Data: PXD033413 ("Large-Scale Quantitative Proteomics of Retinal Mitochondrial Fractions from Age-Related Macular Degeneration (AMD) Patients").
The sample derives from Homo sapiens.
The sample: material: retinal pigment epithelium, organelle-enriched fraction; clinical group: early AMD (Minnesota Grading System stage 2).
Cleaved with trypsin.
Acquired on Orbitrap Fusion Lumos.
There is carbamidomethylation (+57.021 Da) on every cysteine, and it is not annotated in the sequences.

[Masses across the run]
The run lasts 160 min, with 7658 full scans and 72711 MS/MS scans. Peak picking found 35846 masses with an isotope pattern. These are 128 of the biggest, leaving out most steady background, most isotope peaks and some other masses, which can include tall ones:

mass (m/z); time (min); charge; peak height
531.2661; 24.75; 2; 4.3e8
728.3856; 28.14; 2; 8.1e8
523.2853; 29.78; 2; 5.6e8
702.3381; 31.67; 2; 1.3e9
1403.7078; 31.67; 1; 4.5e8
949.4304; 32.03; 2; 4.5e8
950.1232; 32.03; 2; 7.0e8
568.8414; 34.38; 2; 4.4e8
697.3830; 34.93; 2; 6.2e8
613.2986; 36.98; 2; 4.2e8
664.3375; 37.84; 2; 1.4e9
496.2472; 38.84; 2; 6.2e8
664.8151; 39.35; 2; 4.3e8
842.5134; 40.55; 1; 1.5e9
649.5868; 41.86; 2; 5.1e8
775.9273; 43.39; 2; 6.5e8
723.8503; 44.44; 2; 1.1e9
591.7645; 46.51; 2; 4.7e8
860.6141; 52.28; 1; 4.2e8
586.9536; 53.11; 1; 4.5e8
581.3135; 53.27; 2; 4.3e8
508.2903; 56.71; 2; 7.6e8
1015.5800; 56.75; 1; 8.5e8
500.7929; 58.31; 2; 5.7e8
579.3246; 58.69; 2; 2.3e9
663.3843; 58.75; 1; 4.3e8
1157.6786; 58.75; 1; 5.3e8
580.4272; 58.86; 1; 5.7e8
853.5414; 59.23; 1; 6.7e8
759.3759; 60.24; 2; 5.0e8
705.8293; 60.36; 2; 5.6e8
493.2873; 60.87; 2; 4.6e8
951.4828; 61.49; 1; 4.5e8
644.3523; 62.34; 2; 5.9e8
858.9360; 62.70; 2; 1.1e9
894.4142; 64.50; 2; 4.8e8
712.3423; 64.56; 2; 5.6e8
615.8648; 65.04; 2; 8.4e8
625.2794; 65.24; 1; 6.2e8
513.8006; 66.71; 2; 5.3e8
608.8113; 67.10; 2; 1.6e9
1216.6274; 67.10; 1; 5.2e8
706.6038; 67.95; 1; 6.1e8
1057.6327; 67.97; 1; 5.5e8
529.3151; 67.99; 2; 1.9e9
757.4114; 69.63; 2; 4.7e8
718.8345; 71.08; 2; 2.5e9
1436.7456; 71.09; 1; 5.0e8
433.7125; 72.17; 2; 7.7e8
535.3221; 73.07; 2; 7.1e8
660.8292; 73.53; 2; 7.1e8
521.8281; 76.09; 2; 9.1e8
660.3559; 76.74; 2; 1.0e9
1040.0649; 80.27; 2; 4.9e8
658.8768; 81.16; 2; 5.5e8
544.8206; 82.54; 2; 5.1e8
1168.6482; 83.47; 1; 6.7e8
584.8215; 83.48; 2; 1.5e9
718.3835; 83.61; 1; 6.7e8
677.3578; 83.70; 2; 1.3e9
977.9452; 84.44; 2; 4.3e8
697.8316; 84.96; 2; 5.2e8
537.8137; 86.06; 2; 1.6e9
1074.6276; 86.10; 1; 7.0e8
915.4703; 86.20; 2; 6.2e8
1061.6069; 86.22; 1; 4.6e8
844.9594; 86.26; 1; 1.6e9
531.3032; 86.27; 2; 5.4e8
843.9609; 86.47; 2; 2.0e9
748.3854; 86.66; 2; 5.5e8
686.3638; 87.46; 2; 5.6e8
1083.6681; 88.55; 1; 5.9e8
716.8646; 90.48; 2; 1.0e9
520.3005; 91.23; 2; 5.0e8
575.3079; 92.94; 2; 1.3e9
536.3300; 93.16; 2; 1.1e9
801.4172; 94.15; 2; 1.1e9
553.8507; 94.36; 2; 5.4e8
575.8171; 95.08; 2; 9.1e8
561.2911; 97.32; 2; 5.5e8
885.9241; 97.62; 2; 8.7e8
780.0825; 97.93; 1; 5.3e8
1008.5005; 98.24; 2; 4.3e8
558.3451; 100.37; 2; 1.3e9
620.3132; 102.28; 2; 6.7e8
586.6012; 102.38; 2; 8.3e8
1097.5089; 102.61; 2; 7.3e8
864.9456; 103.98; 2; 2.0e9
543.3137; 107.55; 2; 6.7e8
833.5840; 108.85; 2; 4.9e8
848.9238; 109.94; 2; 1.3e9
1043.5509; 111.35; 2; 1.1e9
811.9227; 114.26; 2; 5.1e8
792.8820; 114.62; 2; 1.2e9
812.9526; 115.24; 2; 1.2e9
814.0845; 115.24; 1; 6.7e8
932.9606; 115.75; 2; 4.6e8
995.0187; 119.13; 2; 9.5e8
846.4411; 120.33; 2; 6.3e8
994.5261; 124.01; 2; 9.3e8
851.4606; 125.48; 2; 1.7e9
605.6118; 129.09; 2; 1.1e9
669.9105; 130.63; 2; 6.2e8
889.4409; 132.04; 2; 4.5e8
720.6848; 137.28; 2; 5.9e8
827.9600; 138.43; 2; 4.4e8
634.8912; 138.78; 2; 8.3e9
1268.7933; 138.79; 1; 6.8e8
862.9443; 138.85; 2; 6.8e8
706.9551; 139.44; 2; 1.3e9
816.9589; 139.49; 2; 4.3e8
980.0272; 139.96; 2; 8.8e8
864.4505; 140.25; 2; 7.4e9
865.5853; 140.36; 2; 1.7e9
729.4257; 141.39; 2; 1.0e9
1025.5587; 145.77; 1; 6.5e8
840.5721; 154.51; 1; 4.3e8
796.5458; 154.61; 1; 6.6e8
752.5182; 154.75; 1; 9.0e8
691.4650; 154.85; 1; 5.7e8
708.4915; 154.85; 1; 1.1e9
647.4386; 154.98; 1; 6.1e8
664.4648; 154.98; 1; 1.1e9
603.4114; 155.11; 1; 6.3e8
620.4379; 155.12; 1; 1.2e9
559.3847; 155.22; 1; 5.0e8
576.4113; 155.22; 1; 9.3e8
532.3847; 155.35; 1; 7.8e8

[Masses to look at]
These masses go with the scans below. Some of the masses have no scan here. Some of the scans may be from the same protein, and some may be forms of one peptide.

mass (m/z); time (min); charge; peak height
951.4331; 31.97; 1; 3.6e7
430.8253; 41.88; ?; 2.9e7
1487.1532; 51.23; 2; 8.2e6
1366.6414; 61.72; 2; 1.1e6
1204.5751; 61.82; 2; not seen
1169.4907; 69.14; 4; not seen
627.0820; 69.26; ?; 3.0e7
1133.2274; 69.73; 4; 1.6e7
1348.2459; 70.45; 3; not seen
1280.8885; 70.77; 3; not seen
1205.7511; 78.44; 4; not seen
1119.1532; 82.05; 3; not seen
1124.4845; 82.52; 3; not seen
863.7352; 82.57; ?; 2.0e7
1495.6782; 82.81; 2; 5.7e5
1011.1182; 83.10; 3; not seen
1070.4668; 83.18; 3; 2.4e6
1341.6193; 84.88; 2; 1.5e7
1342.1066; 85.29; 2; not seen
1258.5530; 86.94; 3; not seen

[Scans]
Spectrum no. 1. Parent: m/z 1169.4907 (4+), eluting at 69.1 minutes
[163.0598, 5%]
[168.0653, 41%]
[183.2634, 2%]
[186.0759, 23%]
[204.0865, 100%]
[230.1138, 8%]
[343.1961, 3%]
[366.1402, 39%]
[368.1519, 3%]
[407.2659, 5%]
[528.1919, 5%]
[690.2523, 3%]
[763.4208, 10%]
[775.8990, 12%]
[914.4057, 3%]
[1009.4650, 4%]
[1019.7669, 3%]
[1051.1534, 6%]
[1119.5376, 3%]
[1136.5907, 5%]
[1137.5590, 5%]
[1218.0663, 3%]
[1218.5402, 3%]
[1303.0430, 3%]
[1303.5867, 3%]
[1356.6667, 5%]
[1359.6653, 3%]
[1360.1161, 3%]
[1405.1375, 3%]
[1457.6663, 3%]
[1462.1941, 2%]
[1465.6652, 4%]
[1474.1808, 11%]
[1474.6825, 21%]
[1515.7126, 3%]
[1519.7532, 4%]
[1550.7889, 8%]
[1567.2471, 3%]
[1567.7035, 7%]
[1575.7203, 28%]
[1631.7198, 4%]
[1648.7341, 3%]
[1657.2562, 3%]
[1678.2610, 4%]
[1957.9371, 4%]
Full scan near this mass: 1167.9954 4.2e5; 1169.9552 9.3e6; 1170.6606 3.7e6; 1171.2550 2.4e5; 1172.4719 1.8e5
Assignments: oxonium HexNAc-2H2O (168.07); oxonium HexNAc-H2O (186.08); oxonium HexNAc (204.09); b2 (230.11); b3 (343.20); oxonium HexHexNAc (366.14); y3 (407.27); oxonium Hex2HexNAc (528.19); y6 (763.42); b9-NH3 (914.41); y10-NH3 (1119.54); y10 (1136.59); y12 (1356.67); Y0^2 (1474.18); Y0^2 isotope (1474.68); y13 (1519.75); Y1^2 (1575.72); b16 (1648.73)
Proposed peptide: TQLGN(HexNAc3Hex6Fuc1)CSGIGDSTHYGYSTGQPCVFIK
Match probability: 0.90

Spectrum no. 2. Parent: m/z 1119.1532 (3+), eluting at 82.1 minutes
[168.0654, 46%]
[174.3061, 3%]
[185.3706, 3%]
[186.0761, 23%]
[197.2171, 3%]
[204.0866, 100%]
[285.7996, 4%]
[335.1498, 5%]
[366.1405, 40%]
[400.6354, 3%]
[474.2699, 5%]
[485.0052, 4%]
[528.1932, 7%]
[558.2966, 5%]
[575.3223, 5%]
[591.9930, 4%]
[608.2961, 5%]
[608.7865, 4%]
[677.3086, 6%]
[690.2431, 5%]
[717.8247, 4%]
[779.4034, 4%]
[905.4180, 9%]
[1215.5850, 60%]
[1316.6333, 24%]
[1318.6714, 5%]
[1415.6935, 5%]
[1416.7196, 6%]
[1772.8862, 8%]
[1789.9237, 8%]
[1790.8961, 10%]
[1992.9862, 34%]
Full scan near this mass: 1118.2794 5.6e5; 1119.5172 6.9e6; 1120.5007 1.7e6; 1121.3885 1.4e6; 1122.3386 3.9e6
Assignments: none
Proposed peptide: unassigned

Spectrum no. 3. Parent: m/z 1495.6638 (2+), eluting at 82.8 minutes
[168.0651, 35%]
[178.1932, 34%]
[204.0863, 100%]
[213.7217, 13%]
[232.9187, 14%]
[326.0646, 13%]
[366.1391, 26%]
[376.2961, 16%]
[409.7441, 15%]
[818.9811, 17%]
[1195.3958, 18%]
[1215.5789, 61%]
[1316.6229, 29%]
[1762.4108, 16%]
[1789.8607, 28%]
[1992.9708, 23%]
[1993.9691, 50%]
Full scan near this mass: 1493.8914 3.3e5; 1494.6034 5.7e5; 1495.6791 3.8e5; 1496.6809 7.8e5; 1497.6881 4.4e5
Assignments: none
Proposed peptide: unassigned

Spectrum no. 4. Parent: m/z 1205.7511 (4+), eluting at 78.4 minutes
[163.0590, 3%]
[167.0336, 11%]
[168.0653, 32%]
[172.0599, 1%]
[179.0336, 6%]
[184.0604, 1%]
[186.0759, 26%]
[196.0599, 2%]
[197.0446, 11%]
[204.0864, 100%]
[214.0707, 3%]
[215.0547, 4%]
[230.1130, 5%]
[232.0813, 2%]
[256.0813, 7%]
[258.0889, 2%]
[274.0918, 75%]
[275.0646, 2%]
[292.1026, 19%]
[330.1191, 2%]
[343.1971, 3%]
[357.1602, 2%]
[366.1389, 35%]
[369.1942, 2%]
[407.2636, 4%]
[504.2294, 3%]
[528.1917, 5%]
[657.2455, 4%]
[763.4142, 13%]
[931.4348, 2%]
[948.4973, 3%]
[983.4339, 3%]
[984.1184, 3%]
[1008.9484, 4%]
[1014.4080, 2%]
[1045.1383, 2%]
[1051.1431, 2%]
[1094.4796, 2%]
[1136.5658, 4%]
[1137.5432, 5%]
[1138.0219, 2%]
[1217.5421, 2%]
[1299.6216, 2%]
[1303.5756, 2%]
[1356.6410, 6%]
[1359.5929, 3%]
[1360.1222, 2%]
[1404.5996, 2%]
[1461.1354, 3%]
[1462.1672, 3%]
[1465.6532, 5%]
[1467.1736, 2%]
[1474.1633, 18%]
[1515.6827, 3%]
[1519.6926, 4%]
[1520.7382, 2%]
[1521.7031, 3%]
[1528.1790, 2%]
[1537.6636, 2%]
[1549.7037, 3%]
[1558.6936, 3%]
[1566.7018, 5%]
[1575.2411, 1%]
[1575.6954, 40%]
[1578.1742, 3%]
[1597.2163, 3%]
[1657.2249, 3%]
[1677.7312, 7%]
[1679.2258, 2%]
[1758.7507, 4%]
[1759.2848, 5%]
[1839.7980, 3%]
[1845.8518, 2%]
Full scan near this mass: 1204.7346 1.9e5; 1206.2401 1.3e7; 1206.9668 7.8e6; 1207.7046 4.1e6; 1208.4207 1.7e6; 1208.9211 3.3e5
Assignments: oxonium HexNAc-2H2O (168.07); oxonium HexNAc-H2O (186.08); oxonium HexNAc (204.09); b2 (230.11); internal PC (258.09); oxonium NeuAc-H2O (274.09); oxonium NeuAc (292.10); b3 (343.20); internal PCV (357.16); oxonium HexHexNAc (366.14); y3 (407.26); internal PCVF (504.23); oxonium Hex2HexNAc (528.19); oxonium HexHexNAcNeuAc (657.25); y6 (763.41); b9 (931.43); y8 (948.50); y18^2 (1008.95); y10 (1136.57); y21^2 (1137.54); y22^2 (1217.54); y11 (1299.62); y12 (1356.64); y25^2 (1359.59); Y0^2 (1474.16); Y1^2 (1575.70)
Proposed peptide: TQLGN(HexNAc3Hex6NeuAc1)CSGIGDSTHYGYSTGQPCVFIK
Match probability: 0.90

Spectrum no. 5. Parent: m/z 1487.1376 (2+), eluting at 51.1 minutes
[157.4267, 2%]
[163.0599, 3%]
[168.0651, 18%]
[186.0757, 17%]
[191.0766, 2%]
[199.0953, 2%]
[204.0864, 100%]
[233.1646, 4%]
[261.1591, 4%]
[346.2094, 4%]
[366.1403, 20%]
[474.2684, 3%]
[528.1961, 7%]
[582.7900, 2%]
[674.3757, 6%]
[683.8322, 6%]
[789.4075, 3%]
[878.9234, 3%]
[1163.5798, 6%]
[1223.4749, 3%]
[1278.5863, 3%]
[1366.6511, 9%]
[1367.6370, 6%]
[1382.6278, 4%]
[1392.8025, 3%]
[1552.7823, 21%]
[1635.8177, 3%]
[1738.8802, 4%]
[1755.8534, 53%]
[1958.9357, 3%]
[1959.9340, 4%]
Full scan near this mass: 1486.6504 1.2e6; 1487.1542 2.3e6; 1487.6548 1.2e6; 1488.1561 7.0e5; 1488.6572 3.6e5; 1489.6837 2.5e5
Assignments: oxonium HexNAc-2H2O (168.07); oxonium HexNAc-H2O (186.08); oxonium HexNAc (204.09); a2 (233.16); b2 (261.16); y3 (346.21); oxonium HexHexNAc (366.14); y4 (474.27); oxonium Hex2HexNAc (528.20); y6 (674.38); y7 (789.41); y10 (1163.58); b11 (1278.59); Y0 (1552.78); Y1 (1755.85); Y2 (1958.94); Y2 isotope (1959.93)
Proposed peptide: FLEPYN(HexNAc3Hex5)DSIQAQK selected as M+1
Match probability: 0.90

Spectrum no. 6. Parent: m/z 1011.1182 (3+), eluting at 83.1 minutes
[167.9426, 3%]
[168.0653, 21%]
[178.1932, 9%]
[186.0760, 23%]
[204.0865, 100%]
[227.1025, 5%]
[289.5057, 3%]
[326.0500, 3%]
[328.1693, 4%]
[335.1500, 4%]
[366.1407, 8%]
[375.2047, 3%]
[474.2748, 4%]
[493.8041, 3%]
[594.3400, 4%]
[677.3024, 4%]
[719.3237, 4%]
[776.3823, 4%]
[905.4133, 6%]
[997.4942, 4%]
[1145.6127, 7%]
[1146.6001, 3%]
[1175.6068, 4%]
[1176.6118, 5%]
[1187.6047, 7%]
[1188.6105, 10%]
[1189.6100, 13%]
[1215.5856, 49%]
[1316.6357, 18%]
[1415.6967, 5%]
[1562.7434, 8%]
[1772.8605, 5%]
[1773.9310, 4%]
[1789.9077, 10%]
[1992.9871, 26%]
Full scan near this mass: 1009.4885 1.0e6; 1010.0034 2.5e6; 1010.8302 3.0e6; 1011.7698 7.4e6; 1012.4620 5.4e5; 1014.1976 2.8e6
Assignments: oxonium HexNAc-2H2O (168.07); oxonium HexNAc-H2O (186.08); oxonium HexNAc (204.09); y2 (335.15); oxonium HexHexNAc (366.14); b3 (375.20); b4 (474.27); y5 (677.30); y6 (776.38); y7 (905.41); b9-NH3 (997.49); y10 (1215.59); y11 (1316.64); y12 (1415.70); Y0 (1789.91); Y1 (1992.99)
Proposed peptide: FLNVTPNVEVNVECR carrying about 1241 Da of N-glycan of unsettled composition
Match probability: 0.90

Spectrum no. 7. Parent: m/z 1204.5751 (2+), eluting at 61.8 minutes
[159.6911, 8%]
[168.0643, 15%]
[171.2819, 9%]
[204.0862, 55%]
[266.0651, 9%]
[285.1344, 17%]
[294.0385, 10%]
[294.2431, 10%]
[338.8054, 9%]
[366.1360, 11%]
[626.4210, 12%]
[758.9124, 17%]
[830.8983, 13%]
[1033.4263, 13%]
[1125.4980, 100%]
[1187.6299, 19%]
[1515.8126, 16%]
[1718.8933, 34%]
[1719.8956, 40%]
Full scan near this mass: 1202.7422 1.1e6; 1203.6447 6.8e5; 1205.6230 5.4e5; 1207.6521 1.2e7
Assignments: none
Proposed peptide: no peptide assigned

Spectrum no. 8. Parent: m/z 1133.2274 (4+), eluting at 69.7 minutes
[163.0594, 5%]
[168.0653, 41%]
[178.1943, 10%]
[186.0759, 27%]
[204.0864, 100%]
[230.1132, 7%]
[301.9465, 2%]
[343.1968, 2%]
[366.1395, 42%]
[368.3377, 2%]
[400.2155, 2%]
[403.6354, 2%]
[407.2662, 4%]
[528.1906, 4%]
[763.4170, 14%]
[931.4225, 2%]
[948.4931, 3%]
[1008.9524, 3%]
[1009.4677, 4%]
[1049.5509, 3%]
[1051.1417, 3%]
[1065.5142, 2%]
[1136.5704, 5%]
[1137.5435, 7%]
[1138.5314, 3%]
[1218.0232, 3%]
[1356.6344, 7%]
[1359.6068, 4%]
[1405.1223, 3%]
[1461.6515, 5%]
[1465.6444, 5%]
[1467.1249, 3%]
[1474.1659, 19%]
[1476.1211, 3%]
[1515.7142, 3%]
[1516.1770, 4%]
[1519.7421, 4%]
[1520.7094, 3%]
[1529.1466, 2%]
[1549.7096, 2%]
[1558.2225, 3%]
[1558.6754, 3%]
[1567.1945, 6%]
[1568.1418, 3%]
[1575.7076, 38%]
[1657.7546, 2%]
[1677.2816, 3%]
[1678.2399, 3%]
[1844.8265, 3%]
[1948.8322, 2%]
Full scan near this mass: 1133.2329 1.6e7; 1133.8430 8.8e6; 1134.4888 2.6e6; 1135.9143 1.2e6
Assignments: oxonium HexNAc-2H2O (168.07); oxonium HexNAc-H2O (186.08); oxonium HexNAc (204.09); b2 (230.11); b3 (343.20); oxonium HexHexNAc (366.14); b4 (400.22); y3 (407.27); oxonium Hex2HexNAc (528.19); y6 (763.42); b9 (931.42); y8 (948.49); y18^2 (1008.95); y9 (1049.55); y19^2 (1065.51); y10 (1136.57); y21^2 (1137.54); y25^2 (1359.61); Y0^2 (1474.17); y13 (1519.74); Y1^2 (1575.71); Y2^2 (1677.28)
Proposed peptide: TQLGN(HexNAc3Hex6)CSGIGDSTHYGYSTGQPCVFIK selected as M+1
Match probability: 0.90

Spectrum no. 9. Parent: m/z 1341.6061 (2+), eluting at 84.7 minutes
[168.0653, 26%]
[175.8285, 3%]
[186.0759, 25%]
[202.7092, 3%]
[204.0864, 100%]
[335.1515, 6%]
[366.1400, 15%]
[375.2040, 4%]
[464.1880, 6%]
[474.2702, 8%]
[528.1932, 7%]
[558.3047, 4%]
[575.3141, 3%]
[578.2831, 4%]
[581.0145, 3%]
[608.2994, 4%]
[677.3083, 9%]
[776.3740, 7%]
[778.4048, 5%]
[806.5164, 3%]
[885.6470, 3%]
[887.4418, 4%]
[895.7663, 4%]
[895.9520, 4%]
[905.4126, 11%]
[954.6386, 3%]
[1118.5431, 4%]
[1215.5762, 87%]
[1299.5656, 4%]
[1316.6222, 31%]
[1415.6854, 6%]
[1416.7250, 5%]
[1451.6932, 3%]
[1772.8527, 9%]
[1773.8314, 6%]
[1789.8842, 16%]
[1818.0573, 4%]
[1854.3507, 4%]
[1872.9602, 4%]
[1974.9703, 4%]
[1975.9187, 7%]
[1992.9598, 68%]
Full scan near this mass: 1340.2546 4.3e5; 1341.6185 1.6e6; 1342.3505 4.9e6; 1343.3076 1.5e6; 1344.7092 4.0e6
Assignments: oxonium HexNAc-2H2O (168.07); oxonium HexNAc-H2O (186.08); oxonium HexNAc (204.09); y2 (335.15); oxonium HexHexNAc (366.14); b3 (375.20); y3 (464.19); b4 (474.27); oxonium Hex2HexNAc (528.19); b5 (575.31); y10^2 (608.30); y5 (677.31); y6 (776.37); y7 (905.41); y9 (1118.54); y10 (1215.58); y11 (1316.62); y12 (1415.69); Y0 (1789.88); Y1 (1992.96)
Proposed peptide: FLN(HexNAc2Hex3)VTPNVEVNVECR
Match probability: 0.90

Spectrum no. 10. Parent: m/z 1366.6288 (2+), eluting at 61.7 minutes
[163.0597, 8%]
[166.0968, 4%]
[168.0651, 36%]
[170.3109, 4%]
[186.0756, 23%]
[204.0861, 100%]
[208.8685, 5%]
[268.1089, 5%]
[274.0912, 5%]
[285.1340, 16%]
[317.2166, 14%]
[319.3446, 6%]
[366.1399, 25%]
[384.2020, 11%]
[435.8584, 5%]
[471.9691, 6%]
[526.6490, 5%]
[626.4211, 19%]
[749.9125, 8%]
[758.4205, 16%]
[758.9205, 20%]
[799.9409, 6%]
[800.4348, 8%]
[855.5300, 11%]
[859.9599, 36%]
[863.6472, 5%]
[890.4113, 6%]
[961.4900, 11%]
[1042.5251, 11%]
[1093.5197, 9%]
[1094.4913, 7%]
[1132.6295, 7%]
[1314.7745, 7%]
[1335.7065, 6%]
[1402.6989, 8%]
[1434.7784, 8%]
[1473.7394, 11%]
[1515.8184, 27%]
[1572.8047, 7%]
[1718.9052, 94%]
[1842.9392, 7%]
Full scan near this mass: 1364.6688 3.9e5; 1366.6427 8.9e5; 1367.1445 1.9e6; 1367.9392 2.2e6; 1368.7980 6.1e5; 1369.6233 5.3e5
Assignments: oxonium HexNAc-2H2O (168.07); oxonium HexNAc-H2O (186.08); oxonium HexNAc (204.09); b2 (285.13); y3 (317.22); oxonium HexHexNAc (366.14); b3 (384.20); y6 (626.42); Y0^2 (758.42); Y0^2 isotope (758.92); y8 (855.53); Y1^2 (859.96); b7 (890.41); Y2^2 (961.49); Y3^2 (1042.53); y10 (1132.63); Y0 (1515.82); Y1 (1718.91)
Proposed peptide: FHVN(HexNAc2Hex5)YTQPLVAVK
Match probability: 0.90

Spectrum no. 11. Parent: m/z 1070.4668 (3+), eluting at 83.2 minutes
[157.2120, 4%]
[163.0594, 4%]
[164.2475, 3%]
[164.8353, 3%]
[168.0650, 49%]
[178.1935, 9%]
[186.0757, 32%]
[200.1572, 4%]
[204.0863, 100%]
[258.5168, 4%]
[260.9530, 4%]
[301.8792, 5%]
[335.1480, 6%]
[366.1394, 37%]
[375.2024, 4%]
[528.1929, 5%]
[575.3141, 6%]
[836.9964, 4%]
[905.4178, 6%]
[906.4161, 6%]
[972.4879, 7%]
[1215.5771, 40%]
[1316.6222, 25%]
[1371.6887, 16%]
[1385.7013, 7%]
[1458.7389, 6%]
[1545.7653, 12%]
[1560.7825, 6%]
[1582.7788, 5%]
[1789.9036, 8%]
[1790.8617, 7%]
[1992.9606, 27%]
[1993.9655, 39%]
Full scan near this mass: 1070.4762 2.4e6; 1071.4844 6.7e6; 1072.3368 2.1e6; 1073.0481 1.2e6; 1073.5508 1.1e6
Assignments: oxonium HexNAc-2H2O (168.07); oxonium HexNAc-H2O (186.08); oxonium HexNAc (204.09); y2 (335.15); oxonium HexHexNAc (366.14); b3 (375.20); oxonium Hex2HexNAc (528.19); b5 (575.31); y7 (905.42); y7 isotope (906.42); y10 (1215.58); y11 (1316.62); Y0 (1789.90); Y1 (1992.96); Y1 isotope (1993.97)
Proposed peptide: FLN(HexNAc3Hex5)VTPNVEVNVECR
Match probability: 0.90

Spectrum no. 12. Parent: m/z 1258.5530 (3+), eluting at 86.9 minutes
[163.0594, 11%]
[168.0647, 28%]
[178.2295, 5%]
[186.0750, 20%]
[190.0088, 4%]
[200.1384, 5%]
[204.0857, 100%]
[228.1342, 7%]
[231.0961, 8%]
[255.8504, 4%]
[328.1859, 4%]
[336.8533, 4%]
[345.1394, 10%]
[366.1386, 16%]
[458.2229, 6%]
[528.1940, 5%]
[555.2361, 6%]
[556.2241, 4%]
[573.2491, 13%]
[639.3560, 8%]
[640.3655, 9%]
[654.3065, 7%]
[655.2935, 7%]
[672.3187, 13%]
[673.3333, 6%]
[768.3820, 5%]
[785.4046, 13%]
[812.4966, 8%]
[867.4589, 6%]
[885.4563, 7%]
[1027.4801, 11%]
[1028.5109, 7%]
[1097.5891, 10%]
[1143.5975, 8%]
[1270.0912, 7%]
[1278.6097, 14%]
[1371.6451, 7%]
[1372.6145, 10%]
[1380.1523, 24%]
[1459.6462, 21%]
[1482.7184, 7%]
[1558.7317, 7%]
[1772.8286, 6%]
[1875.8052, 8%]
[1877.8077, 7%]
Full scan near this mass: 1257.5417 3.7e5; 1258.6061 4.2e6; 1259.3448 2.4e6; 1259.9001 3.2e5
Assignments: oxonium HexNAc-2H2O (168.06); oxonium HexNAc-H2O (186.08); internal NL-CO (200.14); oxonium HexNAc (204.09); internal NL (228.13); b2 (231.10); internal LDV (328.19); b3 (345.14); oxonium HexHexNAc (366.14); b4 (458.22); oxonium Hex2HexNAc (528.19); b5-H2O (555.24); b5-NH3 (556.22); b5 (573.25); y5 (639.36); y5 isotope (640.37); b6-H2O (654.31); b6-NH3 (655.29); b6 (672.32); b7-NH3 (768.38); b7 (785.40); b8-NH3 (867.46); y8 (1027.48); b10 (1097.59); Y0^2 (1278.61); y11 (1372.61); Y1^2 (1380.15); y12 (1459.65); y13 (1558.73)
Proposed peptide: TENLDVIVN(HexNAc2Hex5)VSDTESWDQHVQK selected as M+1
Match probability: 0.90

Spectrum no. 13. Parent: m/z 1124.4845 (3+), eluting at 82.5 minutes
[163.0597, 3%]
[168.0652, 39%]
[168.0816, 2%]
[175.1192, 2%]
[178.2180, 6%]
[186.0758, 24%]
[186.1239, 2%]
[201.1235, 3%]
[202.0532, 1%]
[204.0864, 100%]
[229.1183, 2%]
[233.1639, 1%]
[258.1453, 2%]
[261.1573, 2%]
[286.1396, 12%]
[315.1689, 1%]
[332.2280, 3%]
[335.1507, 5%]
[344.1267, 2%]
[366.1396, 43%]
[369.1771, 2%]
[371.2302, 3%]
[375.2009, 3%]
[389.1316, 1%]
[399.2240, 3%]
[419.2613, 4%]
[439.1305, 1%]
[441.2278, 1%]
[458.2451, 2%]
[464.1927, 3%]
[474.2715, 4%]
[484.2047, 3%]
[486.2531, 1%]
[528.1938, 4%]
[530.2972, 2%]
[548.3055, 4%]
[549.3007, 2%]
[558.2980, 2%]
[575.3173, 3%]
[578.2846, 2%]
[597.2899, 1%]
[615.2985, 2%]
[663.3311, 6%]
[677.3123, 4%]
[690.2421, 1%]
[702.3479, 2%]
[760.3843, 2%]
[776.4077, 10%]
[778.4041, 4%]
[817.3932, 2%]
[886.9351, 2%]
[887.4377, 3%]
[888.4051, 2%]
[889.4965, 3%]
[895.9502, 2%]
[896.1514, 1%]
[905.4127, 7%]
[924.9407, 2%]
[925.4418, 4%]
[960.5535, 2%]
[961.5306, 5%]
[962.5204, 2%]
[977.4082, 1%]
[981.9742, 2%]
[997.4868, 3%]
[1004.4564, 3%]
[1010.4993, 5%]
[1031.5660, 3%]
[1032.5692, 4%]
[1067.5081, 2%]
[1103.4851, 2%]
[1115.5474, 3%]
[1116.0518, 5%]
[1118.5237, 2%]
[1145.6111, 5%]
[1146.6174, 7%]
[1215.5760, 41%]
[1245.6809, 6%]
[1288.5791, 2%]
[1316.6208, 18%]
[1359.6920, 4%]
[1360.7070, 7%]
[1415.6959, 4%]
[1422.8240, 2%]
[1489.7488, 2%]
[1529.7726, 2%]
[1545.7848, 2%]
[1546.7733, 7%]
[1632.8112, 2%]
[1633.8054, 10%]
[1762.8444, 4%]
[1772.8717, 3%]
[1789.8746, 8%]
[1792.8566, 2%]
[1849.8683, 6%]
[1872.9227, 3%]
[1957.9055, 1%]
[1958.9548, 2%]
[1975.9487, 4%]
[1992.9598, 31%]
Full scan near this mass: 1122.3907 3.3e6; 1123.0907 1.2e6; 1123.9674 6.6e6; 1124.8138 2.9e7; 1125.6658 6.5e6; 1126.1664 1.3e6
Assignments: oxonium HexNAc-2H2O (168.07); y2^2 (168.08); y1 (175.12); oxonium HexNAc-H2O (186.08); internal VT (201.12); oxonium HexNAc (204.09); internal VE (229.12); a2 (233.16); b2 (261.16); internal NVT (315.17); y2 (335.15); oxonium HexHexNAc (366.14); b3 (375.20); y3 (464.19); b4 (474.27); oxonium Hex2HexNAc (528.19); b5-NH3 (558.30); b5 (575.32); y5 (677.31); y7 (905.41); b9-NH3 (997.49); y9 (1118.52); y10 (1215.58); y11 (1316.62); y12 (1415.70); Y0 (1789.87); Y1 (1992.96)
Proposed peptide: FLN(HexNAc3Hex6)VTPNVEVNVECR
Match probability: 0.90

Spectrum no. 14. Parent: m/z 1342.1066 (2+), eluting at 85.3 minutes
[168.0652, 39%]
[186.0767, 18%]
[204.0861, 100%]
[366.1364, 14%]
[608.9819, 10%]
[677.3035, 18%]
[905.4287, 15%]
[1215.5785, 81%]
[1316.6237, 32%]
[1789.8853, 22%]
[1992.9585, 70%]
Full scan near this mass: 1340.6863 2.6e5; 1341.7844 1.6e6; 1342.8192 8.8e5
Assignments: oxonium HexNAc-2H2O (168.07); oxonium HexNAc-H2O (186.08); oxonium HexNAc (204.09); oxonium HexHexNAc (366.14); y5 (677.30); y7 (905.43); y10 (1215.58); y11 (1316.62); Y0 (1789.89); Y1 (1992.96)
Proposed peptide: FLN(HexNAc2Hex3)VTPNVEVNVECR selected as M+1
Match probability: 0.90

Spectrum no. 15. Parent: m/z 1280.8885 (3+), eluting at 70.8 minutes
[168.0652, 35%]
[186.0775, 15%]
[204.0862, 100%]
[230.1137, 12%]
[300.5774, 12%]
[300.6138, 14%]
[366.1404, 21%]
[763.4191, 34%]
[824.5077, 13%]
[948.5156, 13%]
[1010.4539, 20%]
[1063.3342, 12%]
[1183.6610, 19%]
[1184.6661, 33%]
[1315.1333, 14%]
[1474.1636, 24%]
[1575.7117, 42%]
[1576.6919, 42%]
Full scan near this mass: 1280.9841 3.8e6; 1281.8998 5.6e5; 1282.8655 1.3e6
Assignments: none
Proposed peptide: unassigned

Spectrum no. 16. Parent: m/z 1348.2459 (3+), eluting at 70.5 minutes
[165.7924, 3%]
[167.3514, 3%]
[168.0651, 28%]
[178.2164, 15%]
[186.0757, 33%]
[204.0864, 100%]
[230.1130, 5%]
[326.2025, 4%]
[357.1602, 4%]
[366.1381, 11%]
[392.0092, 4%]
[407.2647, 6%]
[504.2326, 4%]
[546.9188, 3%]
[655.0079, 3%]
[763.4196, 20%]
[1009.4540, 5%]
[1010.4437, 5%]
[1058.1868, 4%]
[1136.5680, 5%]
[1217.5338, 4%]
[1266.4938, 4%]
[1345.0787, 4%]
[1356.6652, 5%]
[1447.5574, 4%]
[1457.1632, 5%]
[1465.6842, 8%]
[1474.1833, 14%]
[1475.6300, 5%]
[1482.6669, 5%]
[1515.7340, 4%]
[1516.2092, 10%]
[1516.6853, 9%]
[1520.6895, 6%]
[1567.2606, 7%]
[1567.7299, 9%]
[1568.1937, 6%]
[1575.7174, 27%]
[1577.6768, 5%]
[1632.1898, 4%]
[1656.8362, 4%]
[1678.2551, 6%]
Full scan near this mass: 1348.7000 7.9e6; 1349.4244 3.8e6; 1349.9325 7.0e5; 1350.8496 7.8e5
Assignments: oxonium HexNAc-2H2O (168.07); oxonium HexNAc-H2O (186.08); oxonium HexNAc (204.09); b2 (230.11); internal PCV (357.16); oxonium HexHexNAc (366.14); y3 (407.26); y6 (763.42); y10 (1136.57); y22^2 (1217.53); y12 (1356.67); Y0^2 (1474.18); Y1^2 (1575.72)
Proposed peptide: TQLGN(HexNAc3Hex3)CSGIGDSTHYGYSTGQPCVFIK
Match probability: 0.90

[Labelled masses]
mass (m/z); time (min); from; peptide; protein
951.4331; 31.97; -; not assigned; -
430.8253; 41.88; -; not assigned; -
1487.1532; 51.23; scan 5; FLEPYN(HexNAc3Hex5)DSIQAQK selected as M+1; ATP1B2
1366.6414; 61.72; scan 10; FHVN(HexNAc2Hex5)YTQPLVAVK; ATP1B2
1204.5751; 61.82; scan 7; not assigned; -
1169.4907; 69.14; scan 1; TQLGN(HexNAc3Hex6Fuc1)CSGIGDSTHYGYSTGQPCVFIK; ATP1B2
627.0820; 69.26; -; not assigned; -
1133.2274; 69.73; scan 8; TQLGN(HexNAc3Hex6)CSGIGDSTHYGYSTGQPCVFIK selected as M+1; ATP1B2
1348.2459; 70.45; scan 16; TQLGN(HexNAc3Hex3)CSGIGDSTHYGYSTGQPCVFIK; ATP1B2
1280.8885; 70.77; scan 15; not assigned; -
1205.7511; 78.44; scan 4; TQLGN(HexNAc3Hex6NeuAc1)CSGIGDSTHYGYSTGQPCVFIK; ATP1B2
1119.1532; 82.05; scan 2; not assigned; -
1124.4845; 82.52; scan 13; FLN(HexNAc3Hex6)VTPNVEVNVECR; ATP1B2
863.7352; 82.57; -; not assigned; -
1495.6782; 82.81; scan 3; not assigned; -
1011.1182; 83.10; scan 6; FLNVTPNVEVNVECR, glycosylated (about 1241 Da of glycan, composition uncertain); ATP1B2
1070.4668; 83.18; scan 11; FLN(HexNAc3Hex5)VTPNVEVNVECR; ATP1B2
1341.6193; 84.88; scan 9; FLN(HexNAc2Hex3)VTPNVEVNVECR; ATP1B2
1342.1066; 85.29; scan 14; FLN(HexNAc2Hex3)VTPNVEVNVECR selected as M+1; ATP1B2
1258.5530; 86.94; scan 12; TENLDVIVN(HexNAc2Hex5)VSDTESWDQHVQK selected as M+1; ATP1B2

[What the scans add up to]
- Scans 1, 4, 5, 6, 8, 9, 10, 11, 12, 13, 14 and 16: 5 peptides of Sodium/potassium-transporting ATPase subunit beta-2 (ATP1B2, P14415). These scans cover residues 88-109, 113-125, 155-181 and 235-262 of its 290 residues.